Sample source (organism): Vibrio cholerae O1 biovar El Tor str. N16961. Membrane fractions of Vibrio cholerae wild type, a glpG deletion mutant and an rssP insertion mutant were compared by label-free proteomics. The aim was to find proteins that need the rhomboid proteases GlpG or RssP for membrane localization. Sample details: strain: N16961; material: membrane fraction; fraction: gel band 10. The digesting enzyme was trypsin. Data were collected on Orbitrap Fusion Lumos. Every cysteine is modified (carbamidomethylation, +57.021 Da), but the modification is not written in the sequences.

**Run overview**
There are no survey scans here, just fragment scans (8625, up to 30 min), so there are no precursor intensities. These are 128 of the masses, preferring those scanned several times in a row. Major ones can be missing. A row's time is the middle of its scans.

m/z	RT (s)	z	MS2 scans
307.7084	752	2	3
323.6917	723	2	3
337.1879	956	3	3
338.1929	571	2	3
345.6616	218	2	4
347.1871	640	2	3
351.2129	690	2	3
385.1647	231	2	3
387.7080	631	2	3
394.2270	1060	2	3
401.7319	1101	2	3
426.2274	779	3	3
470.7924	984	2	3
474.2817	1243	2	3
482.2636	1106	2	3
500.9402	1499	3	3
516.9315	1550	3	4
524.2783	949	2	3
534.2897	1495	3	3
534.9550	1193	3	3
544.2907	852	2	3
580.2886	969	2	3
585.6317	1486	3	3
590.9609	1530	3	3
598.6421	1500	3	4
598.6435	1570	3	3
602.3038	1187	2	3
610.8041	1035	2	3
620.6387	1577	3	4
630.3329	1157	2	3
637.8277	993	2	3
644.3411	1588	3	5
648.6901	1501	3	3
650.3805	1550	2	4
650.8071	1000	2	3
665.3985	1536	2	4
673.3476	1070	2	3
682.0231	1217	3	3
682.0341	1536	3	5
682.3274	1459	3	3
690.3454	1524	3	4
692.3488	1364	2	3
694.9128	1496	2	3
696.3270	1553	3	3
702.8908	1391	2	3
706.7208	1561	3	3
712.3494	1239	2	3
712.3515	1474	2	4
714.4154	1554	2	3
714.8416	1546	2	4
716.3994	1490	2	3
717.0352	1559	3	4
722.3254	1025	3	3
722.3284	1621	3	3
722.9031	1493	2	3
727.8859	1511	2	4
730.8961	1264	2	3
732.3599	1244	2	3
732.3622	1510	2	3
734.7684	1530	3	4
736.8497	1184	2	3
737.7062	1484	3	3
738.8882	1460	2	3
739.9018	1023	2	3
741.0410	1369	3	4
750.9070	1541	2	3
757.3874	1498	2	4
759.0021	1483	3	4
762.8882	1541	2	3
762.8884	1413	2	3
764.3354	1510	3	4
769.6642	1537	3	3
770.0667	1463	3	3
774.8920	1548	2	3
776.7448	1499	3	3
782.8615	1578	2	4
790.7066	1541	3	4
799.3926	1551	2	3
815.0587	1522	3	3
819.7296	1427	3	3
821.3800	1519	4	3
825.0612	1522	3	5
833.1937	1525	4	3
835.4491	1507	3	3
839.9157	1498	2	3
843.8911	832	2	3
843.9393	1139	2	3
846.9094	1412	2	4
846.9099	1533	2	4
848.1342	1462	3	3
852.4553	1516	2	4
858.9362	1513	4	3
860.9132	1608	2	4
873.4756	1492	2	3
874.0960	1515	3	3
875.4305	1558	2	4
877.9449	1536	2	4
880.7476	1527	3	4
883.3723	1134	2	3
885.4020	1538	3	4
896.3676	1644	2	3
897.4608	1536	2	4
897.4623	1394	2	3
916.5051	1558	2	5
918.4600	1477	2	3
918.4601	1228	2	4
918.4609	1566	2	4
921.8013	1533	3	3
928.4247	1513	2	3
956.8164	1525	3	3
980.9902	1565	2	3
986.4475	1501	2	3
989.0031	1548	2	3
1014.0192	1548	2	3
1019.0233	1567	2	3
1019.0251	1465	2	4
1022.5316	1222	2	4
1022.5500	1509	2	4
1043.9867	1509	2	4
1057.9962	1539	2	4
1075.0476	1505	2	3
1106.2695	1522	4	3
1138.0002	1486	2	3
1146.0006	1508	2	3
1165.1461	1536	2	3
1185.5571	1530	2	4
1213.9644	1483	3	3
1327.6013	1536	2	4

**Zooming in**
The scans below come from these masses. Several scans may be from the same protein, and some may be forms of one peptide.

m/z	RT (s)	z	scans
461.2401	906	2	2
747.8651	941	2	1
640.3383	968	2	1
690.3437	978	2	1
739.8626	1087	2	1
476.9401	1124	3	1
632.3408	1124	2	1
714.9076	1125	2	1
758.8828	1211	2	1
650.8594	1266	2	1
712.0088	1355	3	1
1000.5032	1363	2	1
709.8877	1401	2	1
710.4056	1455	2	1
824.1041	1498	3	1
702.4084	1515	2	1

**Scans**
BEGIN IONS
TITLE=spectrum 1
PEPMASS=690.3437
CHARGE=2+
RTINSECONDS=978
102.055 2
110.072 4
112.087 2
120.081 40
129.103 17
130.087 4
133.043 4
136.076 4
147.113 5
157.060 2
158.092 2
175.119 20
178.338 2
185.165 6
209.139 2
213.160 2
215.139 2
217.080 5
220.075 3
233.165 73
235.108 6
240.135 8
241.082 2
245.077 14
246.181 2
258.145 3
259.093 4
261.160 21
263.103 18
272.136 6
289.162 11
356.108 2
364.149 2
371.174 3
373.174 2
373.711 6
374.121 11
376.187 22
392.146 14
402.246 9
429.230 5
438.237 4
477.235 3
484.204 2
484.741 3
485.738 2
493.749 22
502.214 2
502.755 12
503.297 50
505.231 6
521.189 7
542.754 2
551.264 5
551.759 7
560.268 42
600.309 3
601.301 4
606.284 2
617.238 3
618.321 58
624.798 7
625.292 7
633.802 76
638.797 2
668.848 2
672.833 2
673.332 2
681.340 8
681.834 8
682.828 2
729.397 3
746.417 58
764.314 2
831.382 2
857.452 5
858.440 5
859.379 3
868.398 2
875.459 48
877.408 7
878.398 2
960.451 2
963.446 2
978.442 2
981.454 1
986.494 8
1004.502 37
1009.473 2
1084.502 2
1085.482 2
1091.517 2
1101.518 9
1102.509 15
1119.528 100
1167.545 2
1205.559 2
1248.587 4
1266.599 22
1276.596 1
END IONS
Identified fragments: 175.119 -> y1 | 289.162 -> y2 | 402.246 -> y3 | 503.297 -> y4 | 618.321 -> y5 | 746.417 -> y6 | 373.711 -> y6++ | 875.459 -> y7 | 438.237 -> y7++ | 1004.502 -> y8 | 502.755 -> y8++ | 1119.528 -> y9 | 560.268 -> y9++ | 1266.599 -> y10 | 633.802 -> y10++ | 261.160 -> b2 | 376.187 -> b3 | 505.231 -> b4 | 978.442 -> b8 | 1091.517 -> b9 | 1205.559 -> b10 | 158.092 -> y1-NH3 | 272.136 -> y2-NH3 | 600.309 -> y5-H2O | 729.397 -> y6-NH3 | 857.452 -> y7-H2O | 858.440 -> y7-NH3 | 429.230 -> y7-H2O++ | 986.494 -> y8-H2O | 493.749 -> y8-H2O++ | 1101.518 -> y9-H2O | 1102.509 -> y9-NH3 | 551.264 -> y9-H2O++ | 551.759 -> y9-NH3++ | 1248.587 -> y10-H2O | 624.798 -> y10-H2O++ | 625.292 -> y10-NH3++ | 373.174 -> b6-NH3++ | 859.379 -> b7-H2O | 233.165 -> a2 | 477.235 -> a4 | 681.340 -> prec-H2O++ | 681.834 -> prec-NH3++ | 215.139 -> internal TL | 217.080 -> internal DT | 235.108 -> internal FD-CO | 240.135 -> internal EK-H2O | 241.082 -> internal EE-H2O | 245.077 -> internal DE | 258.145 -> internal EK | 259.093 -> internal EE | 263.103 -> internal FD | 356.108 -> internal DEE-H2O | 374.121 -> internal DEE | 392.146 -> internal FDE | 502.214 -> internal DEEK | 521.189 -> internal FDEE | 102.055 -> imm(E) | 112.087 -> imm(R-NH3) | 120.081 -> imm(F)
ID: IFDEEKDTLNR [very strong]
Protein: Nucleoid occlusion factor SlmA (slmA, Q9KVD2)

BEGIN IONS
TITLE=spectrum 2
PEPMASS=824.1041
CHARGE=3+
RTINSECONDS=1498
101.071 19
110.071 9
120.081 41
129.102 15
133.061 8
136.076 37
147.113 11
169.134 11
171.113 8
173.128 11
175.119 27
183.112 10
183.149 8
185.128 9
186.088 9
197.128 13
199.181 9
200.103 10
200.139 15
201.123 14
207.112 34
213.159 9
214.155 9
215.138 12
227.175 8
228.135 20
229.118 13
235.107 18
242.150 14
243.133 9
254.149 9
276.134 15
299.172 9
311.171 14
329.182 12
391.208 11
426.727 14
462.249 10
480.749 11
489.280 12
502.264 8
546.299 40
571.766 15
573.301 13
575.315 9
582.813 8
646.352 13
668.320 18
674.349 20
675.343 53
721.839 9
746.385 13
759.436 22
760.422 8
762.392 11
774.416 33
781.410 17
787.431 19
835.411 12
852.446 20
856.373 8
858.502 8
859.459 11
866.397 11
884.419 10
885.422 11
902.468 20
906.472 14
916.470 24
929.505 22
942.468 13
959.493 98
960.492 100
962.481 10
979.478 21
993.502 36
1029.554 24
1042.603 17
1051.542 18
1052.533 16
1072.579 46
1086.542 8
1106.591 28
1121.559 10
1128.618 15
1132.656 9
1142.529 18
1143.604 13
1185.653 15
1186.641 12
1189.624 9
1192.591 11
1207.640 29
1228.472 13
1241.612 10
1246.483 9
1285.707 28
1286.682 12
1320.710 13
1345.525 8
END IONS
Identified fragments: 175.119 -> y1 | 489.280 -> y4 | 546.299 -> y5 | 675.343 -> y6 | 774.416 -> y7 | 902.468 -> y8 | 959.493 -> y9 | 1072.579 -> y10 | 1185.653 -> y11 | 235.107 -> b2 | 1086.542 -> b10 | 942.468 -> y9-NH3 | 884.419 -> b8-H2O | 207.112 -> a2 | 299.172 -> internal LGQ | 101.071 -> imm(Q) | 120.081 -> imm(F) | 885.422 -> b8-H2O isotope | 960.492 -> y9 isotope
ID: SFPVDENILAAQLLGQVEGSLNR [very strong]
Protein: Nucleoid occlusion factor SlmA (slmA, Q9KVD2)
Probably mixed in: HSIM(ox)ENQMDGSVVLEITAETPR, 3+, precursor 825.06. Ions: 502.264 -> y4 | 573.301 -> y5 | 674.349 -> y6 | 787.431 -> y7 | 916.470 -> y8 | 1029.554 -> y9 | 1246.483 -> b11

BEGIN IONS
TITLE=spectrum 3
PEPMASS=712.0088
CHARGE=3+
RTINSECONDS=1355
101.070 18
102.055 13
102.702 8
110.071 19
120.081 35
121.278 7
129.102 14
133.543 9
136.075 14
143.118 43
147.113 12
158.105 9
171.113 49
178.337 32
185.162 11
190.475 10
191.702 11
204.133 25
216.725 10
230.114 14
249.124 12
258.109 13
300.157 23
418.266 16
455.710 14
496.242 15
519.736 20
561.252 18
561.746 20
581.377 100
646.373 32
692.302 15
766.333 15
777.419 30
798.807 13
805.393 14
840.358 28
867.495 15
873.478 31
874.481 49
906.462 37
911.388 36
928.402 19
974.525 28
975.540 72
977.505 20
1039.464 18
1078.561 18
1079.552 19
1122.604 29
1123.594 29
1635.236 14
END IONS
Identified fragments: 147.113 -> y1 | 204.133 -> y2 | 418.266 -> y4 | 646.373 -> y6 | 777.419 -> y7 | 906.462 -> y8 | 977.505 -> y9 | 1078.561 -> y10 | 258.109 -> b2 | 928.402 -> b8 | 129.102 -> y1-H2O | 692.302 -> b6-H2O | 840.358 -> b7-NH3 | 911.388 -> b8-NH3 | 455.710 -> b8-H2O++ | 1039.464 -> b9-NH3 | 519.736 -> b9-H2O++ | 101.070 -> a1 | 230.114 -> a2 | 102.055 -> imm(E) | 110.071 -> imm(H) | 120.081 -> imm(F)
ID: QELSDHFAQTAEMLDTLGK [very strong]
Protein: Z-ring associated protein G (VC_0567, Q9KUF4)

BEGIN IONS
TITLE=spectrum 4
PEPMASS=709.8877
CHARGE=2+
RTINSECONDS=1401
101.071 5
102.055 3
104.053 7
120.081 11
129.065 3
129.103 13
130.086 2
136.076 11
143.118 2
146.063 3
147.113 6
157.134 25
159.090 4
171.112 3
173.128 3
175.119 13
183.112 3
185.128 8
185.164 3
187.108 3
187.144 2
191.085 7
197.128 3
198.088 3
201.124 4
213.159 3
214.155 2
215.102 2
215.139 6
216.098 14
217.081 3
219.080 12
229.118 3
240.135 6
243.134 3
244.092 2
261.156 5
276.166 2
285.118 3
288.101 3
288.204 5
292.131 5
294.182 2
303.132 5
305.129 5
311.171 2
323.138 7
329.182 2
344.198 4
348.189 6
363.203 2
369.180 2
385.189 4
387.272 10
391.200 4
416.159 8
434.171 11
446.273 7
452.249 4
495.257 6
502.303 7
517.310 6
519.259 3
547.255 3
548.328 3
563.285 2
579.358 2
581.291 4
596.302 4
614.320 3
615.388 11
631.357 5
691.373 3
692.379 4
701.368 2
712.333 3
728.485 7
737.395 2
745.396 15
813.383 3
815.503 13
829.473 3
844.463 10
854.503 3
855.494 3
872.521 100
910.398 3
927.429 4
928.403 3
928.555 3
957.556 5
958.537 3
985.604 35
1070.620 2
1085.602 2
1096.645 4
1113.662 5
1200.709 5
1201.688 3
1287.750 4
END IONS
Identified fragments: 175.119 -> y1 | 288.204 -> y2 | 387.272 -> y3 | 502.303 -> y4 | 615.388 -> y5 | 815.503 -> y7 | 872.521 -> y8 | 985.604 -> y9 | 1113.662 -> y10 | 1200.709 -> y11 | 219.080 -> b2 | 434.171 -> b4 | 547.255 -> b5 | 854.503 -> y8-H2O | 855.494 -> y8-NH3 | 1096.645 -> y10-NH3 | 548.328 -> y10-H2O++ | 288.101 -> b3-H2O | 416.159 -> b4-H2O | 191.085 -> a2 | 519.259 -> a5 | 701.368 -> prec-NH3++ | 143.118 -> internal IG-CO | 171.112 -> internal IG | 173.128 -> internal SI-CO | 183.112 -> internal SI-H2O | 185.164 -> internal VI-CO | 187.108 -> internal DV-CO | 198.088 -> internal SQ-H2O | 201.124 -> internal SI | 213.159 -> internal VI | 215.102 -> internal DV | 216.098 -> internal SQ | 229.118 -> internal LD | 285.118 -> internal SSQ-H2O | 303.132 -> internal SSQ | 311.171 -> internal SQI-H2O | 329.182 -> internal SQI | 101.071 -> imm(Q) | 104.053 -> imm(M)
ID: MSSQIGSILDVIR [very strong]
Protein: Methyl-accepting chemotaxis protein (VC_1898, Q9KQV0)
Probably mixed in: EKPTWIEVDVNTMEGTFK, 3+, precursor 708.68. Ions: 147.113 -> y1 | 294.182 -> y2 | 452.249 -> y4 | 581.291 -> y5 | 712.333 -> y6 | 813.383 -> y7 | 927.429 -> y8

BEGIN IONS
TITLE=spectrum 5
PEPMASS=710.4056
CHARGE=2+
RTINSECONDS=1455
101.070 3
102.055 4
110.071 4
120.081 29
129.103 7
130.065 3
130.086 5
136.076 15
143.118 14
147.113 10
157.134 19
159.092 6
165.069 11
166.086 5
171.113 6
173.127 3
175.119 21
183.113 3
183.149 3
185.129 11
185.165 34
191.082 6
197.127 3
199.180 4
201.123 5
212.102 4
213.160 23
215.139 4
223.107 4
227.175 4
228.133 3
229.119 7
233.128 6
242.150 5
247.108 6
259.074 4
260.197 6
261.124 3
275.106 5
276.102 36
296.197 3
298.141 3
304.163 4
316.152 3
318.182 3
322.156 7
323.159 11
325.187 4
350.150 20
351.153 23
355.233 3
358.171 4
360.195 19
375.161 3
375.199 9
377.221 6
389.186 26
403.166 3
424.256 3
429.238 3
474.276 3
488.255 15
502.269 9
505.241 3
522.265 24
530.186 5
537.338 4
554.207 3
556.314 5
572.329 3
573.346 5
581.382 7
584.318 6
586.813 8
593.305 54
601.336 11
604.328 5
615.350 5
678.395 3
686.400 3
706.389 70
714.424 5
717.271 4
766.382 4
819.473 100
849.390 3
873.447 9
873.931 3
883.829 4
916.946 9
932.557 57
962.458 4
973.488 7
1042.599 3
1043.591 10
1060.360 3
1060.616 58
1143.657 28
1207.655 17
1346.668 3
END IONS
Identified fragments: 175.119 -> y1 | 304.163 -> y2 | 375.199 -> y3 | 522.265 -> y4 | 593.305 -> y5 | 706.389 -> y6 | 819.473 -> y7 | 932.557 -> y8 | 1060.616 -> y9 | 1207.655 -> y10 | 604.328 -> y10++ | 213.160 -> b2 | 360.195 -> b3 | 488.255 -> b4 | 601.336 -> b5 | 714.424 -> b6 | 358.171 -> y3-NH3 | 505.241 -> y4-NH3 | 1042.599 -> y9-H2O | 1043.591 -> y9-NH3 | 1143.657 -> y10-CH4SO | 572.329 -> y10-CH4SO++ | 296.197 -> b3-CH4SO | 424.256 -> b4-CH4SO | 537.338 -> b5-CH4SO | 584.318 -> b5-NH3 | 185.165 -> a2 | 573.346 -> a5 | 157.134 -> internal LA-CO | 185.129 -> internal LA | 199.180 -> internal LL-CO | 227.175 -> internal LL | 242.150 -> internal QL | 276.102 -> internal M(ox)Q | 355.233 -> internal QLL | 389.186 -> internal M(ox)QL | 502.269 -> internal M(ox)QLL | 101.070 -> imm(Q) | 102.055 -> imm(E) | 120.081 -> imm(F)
ID: LVM(ox)QLLLAFAER [very strong]
Protein: Nucleoid occlusion factor SlmA (slmA, Q9KVD2)

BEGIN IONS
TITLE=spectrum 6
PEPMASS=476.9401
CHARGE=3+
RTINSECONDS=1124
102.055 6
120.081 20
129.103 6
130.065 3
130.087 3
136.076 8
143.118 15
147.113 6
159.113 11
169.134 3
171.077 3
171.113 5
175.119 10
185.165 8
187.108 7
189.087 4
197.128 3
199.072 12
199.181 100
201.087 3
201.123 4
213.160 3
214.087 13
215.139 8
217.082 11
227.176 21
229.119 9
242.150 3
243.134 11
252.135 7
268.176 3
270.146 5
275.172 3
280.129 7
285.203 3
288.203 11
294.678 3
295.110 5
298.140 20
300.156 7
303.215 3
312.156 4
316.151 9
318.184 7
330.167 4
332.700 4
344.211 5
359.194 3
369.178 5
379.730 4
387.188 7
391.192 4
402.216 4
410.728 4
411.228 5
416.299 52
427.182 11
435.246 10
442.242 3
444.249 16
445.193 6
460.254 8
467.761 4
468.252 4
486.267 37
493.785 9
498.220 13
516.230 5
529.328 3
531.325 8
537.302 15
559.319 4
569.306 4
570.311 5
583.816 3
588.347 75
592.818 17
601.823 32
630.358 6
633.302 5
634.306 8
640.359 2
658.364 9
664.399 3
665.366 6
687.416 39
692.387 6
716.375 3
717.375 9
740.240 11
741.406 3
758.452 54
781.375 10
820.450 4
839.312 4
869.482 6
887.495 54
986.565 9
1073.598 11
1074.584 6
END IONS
Identified fragments: 147.113 -> y1 | 303.215 -> y2 | 416.299 -> y3 | 531.325 -> y4 | 588.347 -> y5 | 294.678 -> y5++ | 687.416 -> y6 | 344.211 -> y6++ | 758.452 -> y7 | 379.730 -> y7++ | 887.495 -> y8 | 444.249 -> y8++ | 986.565 -> y9 | 493.785 -> y9++ | 1073.598 -> y10 | 537.302 -> y10++ | 601.823 -> y11++ | 658.364 -> y12++ | 227.176 -> b2 | 129.103 -> y1-H2O | 130.087 -> y1-NH3 | 285.203 -> y2-H2O | 869.482 -> y8-H2O | 435.246 -> y8-H2O++ | 592.818 -> y11-H2O++ | 199.181 -> a2 | 143.118 -> internal AV-CO | 159.113 -> internal SV-CO | 171.113 -> internal AV | 187.108 -> internal SV | 189.087 -> internal ES-CO | 199.072 -> internal ES-H2O | 201.087 -> internal EA | 201.123 -> internal VE-CO | 215.139 -> internal IE-CO | 217.082 -> internal ES | 229.119 -> internal VE | 243.134 -> internal IE | 298.140 -> internal ESV-H2O | 300.156 -> internal VEA | 312.156 -> internal IES-H2O | 316.151 -> internal ESV | 330.167 -> internal IES | 387.188 -> internal SVEA | 442.242 -> internal GDLR | 445.193 -> internal ESVE | 102.055 -> imm(E)
ID: LIESVEAVGDLRK [very strong]
Protein: Methyl-accepting chemotaxis protein (VC_1898, Q9KQV0)

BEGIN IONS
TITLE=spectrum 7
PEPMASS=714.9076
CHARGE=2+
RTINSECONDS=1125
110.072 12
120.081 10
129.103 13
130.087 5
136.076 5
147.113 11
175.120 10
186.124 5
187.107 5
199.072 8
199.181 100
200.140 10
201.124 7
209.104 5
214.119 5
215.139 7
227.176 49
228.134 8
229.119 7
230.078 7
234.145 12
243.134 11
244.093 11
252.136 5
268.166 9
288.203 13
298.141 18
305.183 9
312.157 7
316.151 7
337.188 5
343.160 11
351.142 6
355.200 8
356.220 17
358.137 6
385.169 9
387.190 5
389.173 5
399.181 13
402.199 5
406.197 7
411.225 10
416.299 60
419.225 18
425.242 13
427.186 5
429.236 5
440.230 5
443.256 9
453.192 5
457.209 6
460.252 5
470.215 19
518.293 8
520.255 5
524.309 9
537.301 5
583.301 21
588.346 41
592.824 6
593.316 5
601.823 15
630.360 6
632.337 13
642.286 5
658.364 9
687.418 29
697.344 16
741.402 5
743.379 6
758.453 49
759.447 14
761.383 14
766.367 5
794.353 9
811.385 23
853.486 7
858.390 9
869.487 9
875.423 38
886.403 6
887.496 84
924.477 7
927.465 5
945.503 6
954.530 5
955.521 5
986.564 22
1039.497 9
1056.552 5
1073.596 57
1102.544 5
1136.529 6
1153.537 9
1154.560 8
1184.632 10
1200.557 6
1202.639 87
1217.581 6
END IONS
Same neutral mass as scan 6, at another charge and at about the same time. Shared peaks include that scan's y6, y7, y8, y9, y10, y10++, y11++ and y12++.
Identified fragments: 147.113 -> y1 | 416.299 -> y3 | 588.346 -> y5 | 687.418 -> y6 | 758.453 -> y7 | 887.496 -> y8 | 986.564 -> y9 | 1073.596 -> y10 | 537.301 -> y10++ | 1202.639 -> y11 | 601.823 -> y11++ | 658.364 -> y12++ | 227.176 -> b2 | 356.220 -> b3 | 129.103 -> y1-H2O | 130.087 -> y1-NH3 | 869.487 -> y8-H2O | 1184.632 -> y11-H2O | 592.824 -> y11-H2O++ | 593.316 -> y11-NH3++ | 425.242 -> b4-H2O | 524.309 -> b5-H2O | 199.181 -> a2 | 187.107 -> internal SV | 201.124 -> internal VE-CO | 215.139 -> internal IE-CO | 228.134 -> internal AVG | 229.119 -> internal VE | 243.134 -> internal IE | 298.141 -> internal ESV-H2O | 316.151 -> internal ESV | 343.160 -> internal AVGD | 387.190 -> internal SVEA | 429.236 -> internal IESV
ID: LIESVEAVGDLRK [very strong]
Protein: Methyl-accepting chemotaxis protein (VC_1898, Q9KQV0)
Probably mixed in: FNHAINNLDNINENVNASK, 3+, precursor 714.35. Ions: 234.145 -> y2 | 305.183 -> y3 | 399.181 -> b3 | 419.225 -> y4 | 470.215 -> b4 | 518.293 -> y5 | 583.301 -> b5 | 632.337 -> y6 | 697.344 -> b6 | 761.383 -> y7 | 811.385 -> b7 | 875.423 -> y8 | 1039.497 -> b9 | 1102.544 -> y10 | 1153.537 -> b10 | 1217.581 -> y11

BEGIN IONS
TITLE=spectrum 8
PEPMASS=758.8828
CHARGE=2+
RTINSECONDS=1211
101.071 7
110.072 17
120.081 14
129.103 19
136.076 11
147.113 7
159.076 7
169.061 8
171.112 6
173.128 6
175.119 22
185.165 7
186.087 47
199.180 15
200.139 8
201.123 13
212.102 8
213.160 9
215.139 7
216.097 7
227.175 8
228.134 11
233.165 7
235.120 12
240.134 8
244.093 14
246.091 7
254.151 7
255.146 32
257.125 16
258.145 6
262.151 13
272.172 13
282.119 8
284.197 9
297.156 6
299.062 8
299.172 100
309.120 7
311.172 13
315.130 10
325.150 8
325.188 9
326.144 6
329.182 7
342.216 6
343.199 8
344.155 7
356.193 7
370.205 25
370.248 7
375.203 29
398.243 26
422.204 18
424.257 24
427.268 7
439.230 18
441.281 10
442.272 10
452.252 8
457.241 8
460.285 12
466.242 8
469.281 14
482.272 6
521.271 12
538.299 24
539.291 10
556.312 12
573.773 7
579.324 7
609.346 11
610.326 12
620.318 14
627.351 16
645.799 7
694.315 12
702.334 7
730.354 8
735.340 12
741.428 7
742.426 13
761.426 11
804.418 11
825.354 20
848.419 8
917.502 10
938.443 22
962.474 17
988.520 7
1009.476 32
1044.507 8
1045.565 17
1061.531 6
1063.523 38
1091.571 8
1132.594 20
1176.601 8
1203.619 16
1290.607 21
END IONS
Identified fragments: 175.119 -> y1 | 694.315 -> y5 | 825.354 -> y6 | 938.443 -> y7 | 1009.476 -> y8 | 573.773 -> y9++ | 645.799 -> y11++ | 702.334 -> y12++ | 227.175 -> b2 | 579.324 -> b6 | 199.180 -> a2 | 110.072 -> imm(H) | 120.081 -> imm(F)
ID: ILSGHALMFENER [very strong]
Protein: Nucleoid occlusion factor SlmA (slmA, Q9KVD2)

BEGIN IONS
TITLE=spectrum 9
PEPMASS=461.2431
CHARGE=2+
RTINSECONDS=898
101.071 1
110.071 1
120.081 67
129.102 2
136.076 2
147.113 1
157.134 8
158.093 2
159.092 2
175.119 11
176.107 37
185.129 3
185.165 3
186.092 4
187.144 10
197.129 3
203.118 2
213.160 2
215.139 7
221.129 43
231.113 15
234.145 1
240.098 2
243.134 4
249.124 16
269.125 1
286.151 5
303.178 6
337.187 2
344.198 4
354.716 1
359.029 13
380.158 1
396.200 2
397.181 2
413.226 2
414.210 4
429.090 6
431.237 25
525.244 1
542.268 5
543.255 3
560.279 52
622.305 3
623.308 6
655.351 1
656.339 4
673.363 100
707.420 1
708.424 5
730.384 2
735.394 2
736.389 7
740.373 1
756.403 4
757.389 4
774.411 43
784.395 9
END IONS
Identified fragments: 175.119 -> y1 | 303.178 -> y2 | 431.237 -> y3 | 560.279 -> y4 | 673.363 -> y5 | 337.187 -> y5++ | 774.411 -> y6 | 249.124 -> b2 | 158.093 -> y1-NH3 | 286.151 -> y2-NH3 | 413.226 -> y3-H2O | 414.210 -> y3-NH3 | 542.268 -> y4-H2O | 543.255 -> y4-NH3 | 655.351 -> y5-H2O | 656.339 -> y5-NH3 | 756.403 -> y6-H2O | 757.389 -> y6-NH3 | 231.113 -> b2-H2O | 344.198 -> b3-H2O | 221.129 -> a2 | 187.144 -> internal TL-CO | 197.129 -> internal TL-H2O | 215.139 -> internal TL | 243.134 -> internal LE | 101.071 -> imm(Q) | 120.081 -> imm(F)
ID: FTLEQQR [weak] / FTIEQQR [weak]
The sequence fits with Ile and with Leu.
Protein: Z-ring associated protein G (VC_0567, Q9KUF4)

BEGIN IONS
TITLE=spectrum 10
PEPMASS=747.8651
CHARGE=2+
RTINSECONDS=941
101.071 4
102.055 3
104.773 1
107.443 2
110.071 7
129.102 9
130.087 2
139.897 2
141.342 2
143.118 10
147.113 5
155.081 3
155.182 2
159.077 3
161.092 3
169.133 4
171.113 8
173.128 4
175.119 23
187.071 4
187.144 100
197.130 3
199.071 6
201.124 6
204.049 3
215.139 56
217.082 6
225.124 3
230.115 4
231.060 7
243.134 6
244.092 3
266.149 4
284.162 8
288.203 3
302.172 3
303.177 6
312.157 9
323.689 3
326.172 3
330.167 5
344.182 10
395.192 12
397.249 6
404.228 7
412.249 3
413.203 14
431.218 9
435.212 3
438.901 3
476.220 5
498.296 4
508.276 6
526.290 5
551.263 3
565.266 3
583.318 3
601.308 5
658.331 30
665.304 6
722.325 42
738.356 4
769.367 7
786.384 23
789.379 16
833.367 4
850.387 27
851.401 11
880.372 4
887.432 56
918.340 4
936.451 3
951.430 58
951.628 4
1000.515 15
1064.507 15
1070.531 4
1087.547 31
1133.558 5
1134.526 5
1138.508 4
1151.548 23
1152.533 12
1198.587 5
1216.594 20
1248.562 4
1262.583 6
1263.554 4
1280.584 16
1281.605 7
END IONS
Identified fragments: 175.119 -> y1 | 303.177 -> y2 | 404.228 -> y3 | 551.263 -> y4 | 665.304 -> y5 | 722.325 -> y6 | 850.387 -> y7 | 951.430 -> y8 | 476.220 -> y8++ | 1064.507 -> y9 | 1151.548 -> y10 | 1280.584 -> y11 | 215.139 -> b2 | 344.182 -> b3 | 431.218 -> b4 | 601.308 -> y5-CH4SO | 658.331 -> y6-CH4SO | 786.384 -> y7-CH4SO | 887.432 -> y8-CH4SO | 1000.515 -> y9-CH4SO | 1087.547 -> y10-CH4SO | 1134.526 -> y10-NH3 | 1216.594 -> y11-CH4SO | 1262.583 -> y11-H2O | 1263.554 -> y11-NH3 | 197.130 -> b2-H2O | 326.172 -> b3-H2O | 413.203 -> b4-H2O | 526.290 -> b5-H2O | 187.144 -> a2 | 173.128 -> internal SL-CO | 199.071 -> internal ES-H2O | 201.124 -> internal SL | 217.082 -> internal ES | 225.124 -> internal LE-H2O | 230.115 -> internal TQ | 243.134 -> internal LE | 284.162 -> internal SLT-H2O | 302.172 -> internal SLT | 312.157 -> internal LES-H2O | 330.167 -> internal LES | 101.071 -> imm(Q) | 102.055 -> imm(E)
ID: TLESLTQGNM(ox)TQR [very strong]
Protein: Methyl-accepting chemotaxis protein (VC_1898, Q9KQV0)

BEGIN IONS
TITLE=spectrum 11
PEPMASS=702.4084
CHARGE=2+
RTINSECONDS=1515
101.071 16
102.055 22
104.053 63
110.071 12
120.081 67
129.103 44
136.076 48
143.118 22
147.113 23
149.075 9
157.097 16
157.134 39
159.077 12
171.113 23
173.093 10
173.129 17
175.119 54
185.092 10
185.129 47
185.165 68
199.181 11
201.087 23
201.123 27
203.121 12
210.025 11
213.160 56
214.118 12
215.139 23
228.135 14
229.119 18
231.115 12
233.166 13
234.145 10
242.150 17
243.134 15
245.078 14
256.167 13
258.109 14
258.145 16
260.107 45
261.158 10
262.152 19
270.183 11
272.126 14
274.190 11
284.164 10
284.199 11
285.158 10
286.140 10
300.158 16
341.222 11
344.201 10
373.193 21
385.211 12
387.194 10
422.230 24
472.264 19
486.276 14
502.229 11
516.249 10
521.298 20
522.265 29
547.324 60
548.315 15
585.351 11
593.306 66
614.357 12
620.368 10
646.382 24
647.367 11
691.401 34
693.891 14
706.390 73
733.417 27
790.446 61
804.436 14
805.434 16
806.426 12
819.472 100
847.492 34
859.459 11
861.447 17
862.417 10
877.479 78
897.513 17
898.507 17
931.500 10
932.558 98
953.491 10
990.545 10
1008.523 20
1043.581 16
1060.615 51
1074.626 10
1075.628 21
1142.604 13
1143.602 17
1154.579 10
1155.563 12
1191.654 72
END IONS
Relative to scan 5, the neutral mass is about 15.99 Da lighter. Recurring here: that scan's b2, y1, y4, y5, y6, y7, y8 and y9. Moved by the same mass: scan 5's b3 to 344.201, b4 to 472.264, b5 to 585.351, y10 to 1191.654.
Identified fragments: 175.119 -> y1 | 522.265 -> y4 | 593.306 -> y5 | 706.390 -> y6 | 819.472 -> y7 | 932.558 -> y8 | 1060.615 -> y9 | 1191.654 -> y10 | 213.160 -> b2 | 344.201 -> b3 | 472.264 -> b4 | 585.351 -> b5 | 1043.581 -> y9-NH3 | 185.165 -> a2 | 693.891 -> prec-NH3++ | 373.193 -> internal MQL | 486.276 -> internal MQLL | 101.071 -> imm(Q) | 102.055 -> imm(E) | 104.053 -> imm(M) | 120.081 -> imm(F)
ID: LVMQLLLAFAER [very strong]
Protein: Nucleoid occlusion factor SlmA (slmA, Q9KVD2)

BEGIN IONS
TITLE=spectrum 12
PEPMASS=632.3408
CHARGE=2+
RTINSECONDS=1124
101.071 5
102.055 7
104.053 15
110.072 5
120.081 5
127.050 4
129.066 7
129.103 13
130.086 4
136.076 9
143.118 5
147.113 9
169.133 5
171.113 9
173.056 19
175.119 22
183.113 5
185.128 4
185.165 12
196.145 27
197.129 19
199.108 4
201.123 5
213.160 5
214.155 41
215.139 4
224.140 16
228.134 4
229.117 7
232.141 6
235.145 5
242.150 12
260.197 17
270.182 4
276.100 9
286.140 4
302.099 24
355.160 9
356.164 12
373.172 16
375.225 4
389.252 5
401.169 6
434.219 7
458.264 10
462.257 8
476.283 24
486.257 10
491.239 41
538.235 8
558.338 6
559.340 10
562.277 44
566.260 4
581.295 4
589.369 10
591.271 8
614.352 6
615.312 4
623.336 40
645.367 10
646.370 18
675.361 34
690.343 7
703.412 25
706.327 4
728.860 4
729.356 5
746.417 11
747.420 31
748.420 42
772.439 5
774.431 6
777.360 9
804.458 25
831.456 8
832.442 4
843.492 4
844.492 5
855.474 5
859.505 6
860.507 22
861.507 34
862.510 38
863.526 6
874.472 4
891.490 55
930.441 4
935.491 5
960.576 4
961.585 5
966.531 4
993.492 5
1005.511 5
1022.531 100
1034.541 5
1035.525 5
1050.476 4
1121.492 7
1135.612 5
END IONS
Identified fragments: 175.119 -> y1 | 389.252 -> y3 | 476.283 -> y4 | 589.369 -> y5 | 703.412 -> y6 | 804.458 -> y7 | 891.490 -> y8 | 1022.531 -> y9 | 1135.612 -> y10 | 242.150 -> b2 | 874.472 -> y8-NH3 | 1005.511 -> y9-NH3 | 224.140 -> b2-H2O | 356.164 -> b3-NH3 | 101.071 -> a1 | 214.155 -> a2 | 623.336 -> prec-H2O++ | 104.053 -> imm(M)
ID: QIMSTNISTIR [very strong]
Protein: Methyl-accepting chemotaxis protein (VC_1898, Q9KQV0)

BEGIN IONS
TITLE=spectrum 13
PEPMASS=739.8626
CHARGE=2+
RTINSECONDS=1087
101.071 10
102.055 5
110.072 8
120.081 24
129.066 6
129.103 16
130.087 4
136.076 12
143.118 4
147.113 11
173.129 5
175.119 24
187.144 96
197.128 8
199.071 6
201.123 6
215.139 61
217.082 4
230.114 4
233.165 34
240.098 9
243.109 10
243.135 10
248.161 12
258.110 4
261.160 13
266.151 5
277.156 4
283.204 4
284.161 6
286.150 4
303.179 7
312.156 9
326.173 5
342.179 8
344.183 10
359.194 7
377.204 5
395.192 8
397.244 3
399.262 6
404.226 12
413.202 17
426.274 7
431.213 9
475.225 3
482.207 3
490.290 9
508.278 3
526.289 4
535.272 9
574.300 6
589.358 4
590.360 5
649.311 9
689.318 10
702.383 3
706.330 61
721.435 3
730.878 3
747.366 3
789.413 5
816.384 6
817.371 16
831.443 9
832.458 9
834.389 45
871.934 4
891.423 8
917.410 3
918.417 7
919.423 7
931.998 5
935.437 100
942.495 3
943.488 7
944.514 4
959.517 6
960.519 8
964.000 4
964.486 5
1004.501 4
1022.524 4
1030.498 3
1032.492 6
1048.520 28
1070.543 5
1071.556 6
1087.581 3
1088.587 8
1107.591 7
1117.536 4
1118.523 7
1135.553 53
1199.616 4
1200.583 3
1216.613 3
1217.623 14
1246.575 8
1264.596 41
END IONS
Against scan 10, the neutral mass is about 16.00 Da lighter. Recurring here: that scan's b2, b3, b4, y1, y2 and y3. Shifted by that mass: scan 10's y5 to 649.311, y6 to 706.330, y7 to 834.389, y8 to 935.437, y9 to 1048.520.
Identified fragments: 175.119 -> y1 | 303.179 -> y2 | 404.226 -> y3 | 535.272 -> y4 | 649.311 -> y5 | 706.330 -> y6 | 834.389 -> y7 | 935.437 -> y8 | 1048.520 -> y9 | 1135.553 -> y10 | 1264.596 -> y11 | 215.139 -> b2 | 344.183 -> b3 | 431.213 -> b4 | 286.150 -> y2-NH3 | 816.384 -> y7-H2O | 918.417 -> y8-NH3 | 1117.536 -> y10-H2O | 1118.523 -> y10-NH3 | 1246.575 -> y11-H2O | 197.128 -> b2-H2O | 326.173 -> b3-H2O | 413.202 -> b4-H2O | 526.289 -> b5-H2O | 187.144 -> a2 | 173.129 -> internal SL-CO | 199.071 -> internal ES-H2O | 201.123 -> internal SL | 217.082 -> internal ES | 230.114 -> internal TQ | 243.135 -> internal LE | 101.071 -> imm(Q) | 102.055 -> imm(E) | 919.423 -> y8-NH3 isotope
ID: TLESLTQGNMTQR [strong]
Protein: Methyl-accepting chemotaxis protein (VC_1898, Q9KQV0)
Probably mixed in: FLEQQNQVLETK, 2+, precursor 738.89. Ions: 147.113 -> y1 | 248.161 -> y2 | 261.160 -> b2 | 377.204 -> y3 | 490.290 -> y4 | 589.358 -> y5 | 959.517 -> y8 | 1087.581 -> y9 | 1216.613 -> y10

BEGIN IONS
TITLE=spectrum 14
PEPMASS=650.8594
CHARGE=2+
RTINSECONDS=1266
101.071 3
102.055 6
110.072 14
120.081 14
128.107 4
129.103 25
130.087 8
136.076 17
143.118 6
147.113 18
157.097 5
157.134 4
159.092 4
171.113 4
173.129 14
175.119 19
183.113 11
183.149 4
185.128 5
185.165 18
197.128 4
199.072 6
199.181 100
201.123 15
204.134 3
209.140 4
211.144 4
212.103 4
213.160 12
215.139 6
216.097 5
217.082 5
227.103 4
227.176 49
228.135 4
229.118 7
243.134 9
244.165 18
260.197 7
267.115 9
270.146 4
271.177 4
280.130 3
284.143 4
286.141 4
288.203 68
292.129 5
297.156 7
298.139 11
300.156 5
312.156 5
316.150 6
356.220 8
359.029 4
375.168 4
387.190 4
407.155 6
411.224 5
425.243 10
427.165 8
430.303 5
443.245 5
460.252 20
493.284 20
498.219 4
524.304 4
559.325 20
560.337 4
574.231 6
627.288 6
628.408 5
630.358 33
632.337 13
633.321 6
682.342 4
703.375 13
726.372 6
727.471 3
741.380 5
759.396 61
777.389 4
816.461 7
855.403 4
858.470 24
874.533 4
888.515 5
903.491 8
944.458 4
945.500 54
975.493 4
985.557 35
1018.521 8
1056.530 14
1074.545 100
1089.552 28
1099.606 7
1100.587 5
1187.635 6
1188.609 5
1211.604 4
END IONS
Relative to scan 6, the neutral mass is about 128.09 Da lighter. Shared peaks include scan 6's b2. Moved by the same mass: that scan's y2 to 175.119 (y1 here), y3 to 288.203 (y2 here), y5 to 460.252 (y4 here), y6 to 559.325 (y5 here), y7 to 630.358 (y6 here).
Identified fragments: 175.119 -> y1 | 288.203 -> y2 | 460.252 -> y4 | 559.325 -> y5 | 630.358 -> y6 | 759.396 -> y7 | 858.470 -> y8 | 945.500 -> y9 | 1074.545 -> y10 | 1187.635 -> y11 | 227.176 -> b2 | 356.220 -> b3 | 271.177 -> y2-NH3 | 1056.530 -> y10-H2O | 425.243 -> b4-H2O | 524.304 -> b5-H2O | 199.181 -> a2 | 129.103 -> internal VG-CO | 143.118 -> internal AV-CO | 157.097 -> internal VG | 171.113 -> internal AV | 199.072 -> internal ES-H2O | 201.123 -> internal VE-CO | 215.139 -> internal IE-CO | 217.082 -> internal ES | 228.135 -> internal AVG | 229.118 -> internal VE | 243.134 -> internal IE | 286.141 -> internal GDL | 298.139 -> internal ESV-H2O | 300.156 -> internal VEA | 316.150 -> internal ESV | 387.190 -> internal SVEA | 102.055 -> imm(E)
ID: LIESVEAVGDLR [very strong]
Protein: Methyl-accepting chemotaxis protein (VC_1898, Q9KQV0)

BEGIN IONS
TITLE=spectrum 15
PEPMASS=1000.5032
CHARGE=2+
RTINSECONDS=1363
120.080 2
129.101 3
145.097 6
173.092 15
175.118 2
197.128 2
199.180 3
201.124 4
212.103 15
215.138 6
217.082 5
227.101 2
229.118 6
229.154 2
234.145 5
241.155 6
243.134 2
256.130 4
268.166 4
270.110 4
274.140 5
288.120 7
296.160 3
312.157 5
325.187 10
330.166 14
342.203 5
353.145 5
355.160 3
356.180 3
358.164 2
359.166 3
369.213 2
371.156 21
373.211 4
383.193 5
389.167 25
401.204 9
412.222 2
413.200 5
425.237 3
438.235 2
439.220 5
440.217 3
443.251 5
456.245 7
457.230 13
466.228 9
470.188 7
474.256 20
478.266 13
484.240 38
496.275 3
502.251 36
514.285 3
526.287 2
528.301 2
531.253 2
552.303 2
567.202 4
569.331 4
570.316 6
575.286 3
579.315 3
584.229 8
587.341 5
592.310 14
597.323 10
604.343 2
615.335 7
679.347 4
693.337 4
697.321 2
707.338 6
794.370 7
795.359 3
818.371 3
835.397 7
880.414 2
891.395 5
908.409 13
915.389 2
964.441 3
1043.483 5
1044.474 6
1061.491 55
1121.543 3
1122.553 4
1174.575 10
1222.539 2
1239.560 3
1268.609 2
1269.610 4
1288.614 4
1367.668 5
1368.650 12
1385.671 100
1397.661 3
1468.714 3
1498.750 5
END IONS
Identified fragments: 234.145 -> y2 | 478.266 -> y4 | 592.310 -> y5 | 707.338 -> y6 | 835.397 -> y7 | 964.441 -> y8 | 1061.491 -> y9 | 531.253 -> y9++ | 1174.575 -> y10 | 1288.614 -> y11 | 1385.671 -> y12 | 693.337 -> y12++ | 1498.750 -> y13 | 173.092 -> b2 | 274.140 -> b3 | 389.167 -> b4 | 502.251 -> b5 | 615.335 -> b6 | 129.101 -> y1-H2O | 575.286 -> y5-NH3 | 818.371 -> y7-NH3 | 1043.483 -> y9-H2O | 1044.474 -> y9-NH3 | 1367.668 -> y12-H2O | 1368.650 -> y12-NH3 | 256.130 -> b3-H2O | 371.156 -> b4-H2O | 484.240 -> b5-H2O | 597.323 -> b6-H2O | 145.097 -> a2 | 474.256 -> a5 | 587.341 -> a6 | 201.124 -> internal DL-CO | 212.103 -> internal PN | 217.082 -> internal TD | 227.101 -> internal PE | 229.118 -> internal DL | 270.110 -> internal ATD-H2O | 288.120 -> internal ATD | 312.157 -> internal TDL-H2O | 325.187 -> internal IPN | 330.166 -> internal TDL | 342.203 -> internal DLI | 355.160 -> internal PEQ | 401.204 -> internal ATDL | 443.251 -> internal TDLI | 470.188 -> internal PEQD | 584.229 -> internal PEQDN | 679.347 -> internal PNLPEQ | 120.080 -> imm(F)
ID: TATDLIPNLPEQDNPFSK [very strong]
Protein: Z-ring associated protein G (VC_0567, Q9KUF4)

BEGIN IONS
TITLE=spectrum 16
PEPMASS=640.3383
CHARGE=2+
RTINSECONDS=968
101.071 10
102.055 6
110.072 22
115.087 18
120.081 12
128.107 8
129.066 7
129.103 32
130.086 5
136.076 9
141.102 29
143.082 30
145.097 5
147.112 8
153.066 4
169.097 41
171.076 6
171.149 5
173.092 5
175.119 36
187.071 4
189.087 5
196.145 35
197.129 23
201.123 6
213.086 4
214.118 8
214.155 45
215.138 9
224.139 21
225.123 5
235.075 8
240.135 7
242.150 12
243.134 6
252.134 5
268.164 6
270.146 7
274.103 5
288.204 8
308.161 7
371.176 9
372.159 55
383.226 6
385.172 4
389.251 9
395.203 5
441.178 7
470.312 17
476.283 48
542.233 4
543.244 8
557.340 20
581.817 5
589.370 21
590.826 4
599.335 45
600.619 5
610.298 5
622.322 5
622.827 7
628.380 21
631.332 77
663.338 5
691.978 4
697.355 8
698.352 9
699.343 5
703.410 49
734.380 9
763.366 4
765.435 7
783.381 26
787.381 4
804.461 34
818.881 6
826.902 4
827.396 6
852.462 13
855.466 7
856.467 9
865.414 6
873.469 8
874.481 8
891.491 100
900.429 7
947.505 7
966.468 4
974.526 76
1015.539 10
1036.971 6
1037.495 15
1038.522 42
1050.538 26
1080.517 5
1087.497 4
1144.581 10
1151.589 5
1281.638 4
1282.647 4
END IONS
Compared with scan 12, this peptide measures about 16.00 Da heavier. Shared peaks include that scan's b2, y1, y3, y4, y5, y6, y7 and y8. Shifted by that mass: that scan's y9 to 1038.522.
Identified fragments: 175.119 -> y1 | 288.204 -> y2 | 389.251 -> y3 | 476.283 -> y4 | 589.370 -> y5 | 703.410 -> y6 | 804.461 -> y7 | 891.491 -> y8 | 1038.522 -> y9 | 242.150 -> b2 | 974.526 -> y9-CH4SO | 224.139 -> b2-H2O | 225.123 -> b2-NH3 | 371.176 -> b3-H2O | 372.159 -> b3-NH3 | 101.071 -> a1 | 214.155 -> a2 | 631.332 -> prec-H2O++ | 171.076 -> internal ST-H2O | 189.087 -> internal ST | 197.129 -> internal TI-H2O | 201.123 -> internal IS | 215.138 -> internal TI | 235.075 -> internal M(ox)S
ID: QIM(ox)STNISTIR [very strong]
Protein: Methyl-accepting chemotaxis protein (VC_1898, Q9KQV0)

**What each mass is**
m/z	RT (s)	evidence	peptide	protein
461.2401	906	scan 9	FTLEQQR (I or L uncertain)	Z-ring associated protein G (Q9KUF4)
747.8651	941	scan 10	TLESLTQGNM(ox)TQR	Methyl-accepting chemotaxis protein (Q9KQV0)
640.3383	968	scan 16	QIM(ox)STNISTIR	Methyl-accepting chemotaxis protein (Q9KQV0)
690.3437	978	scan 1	IFDEEKDTLNR	slmA
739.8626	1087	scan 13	TLESLTQGNMTQR	Methyl-accepting chemotaxis protein (Q9KQV0)
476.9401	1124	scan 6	LIESVEAVGDLRK	Methyl-accepting chemotaxis protein (Q9KQV0)
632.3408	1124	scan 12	QIMSTNISTIR	Methyl-accepting chemotaxis protein (Q9KQV0)
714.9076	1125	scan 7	LIESVEAVGDLRK	Methyl-accepting chemotaxis protein (Q9KQV0)
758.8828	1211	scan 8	ILSGHALMFENER	slmA
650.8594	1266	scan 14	LIESVEAVGDLR	Methyl-accepting chemotaxis protein (Q9KQV0)
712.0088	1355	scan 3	QELSDHFAQTAEMLDTLGK	Z-ring associated protein G (Q9KUF4)
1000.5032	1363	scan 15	TATDLIPNLPEQDNPFSK	Z-ring associated protein G (Q9KUF4)
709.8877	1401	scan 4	MSSQIGSILDVIR	Methyl-accepting chemotaxis protein (Q9KQV0)
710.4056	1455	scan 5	LVM(ox)QLLLAFAER	slmA
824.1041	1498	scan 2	SFPVDENILAAQLLGQVEGSLNR	slmA
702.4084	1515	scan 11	LVMQLLLAFAER	slmA

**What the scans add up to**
- Scans 1, 2, 5, 8 and 11: 4 peptides of Nucleoid occlusion factor SlmA (slmA, Q9KVD2). These scans cover residues 75-85, 88-99, 106-118 and 148-170 of its 196 residues.
- Scans 3, 9 and 15: 3 peptides of Z-ring associated protein G (VC_0567, Q9KUF4). These scans cover residues 43-68 and 80-97 of its 145 residues.
- Scans 4, 6, 7, 10, 12, 13, 14 and 16: 5 peptides of Methyl-accepting chemotaxis protein (VC_1898, Q9KQV0). These scans cover residues 355-367, 469-479 and 485-510 of its 672 residues.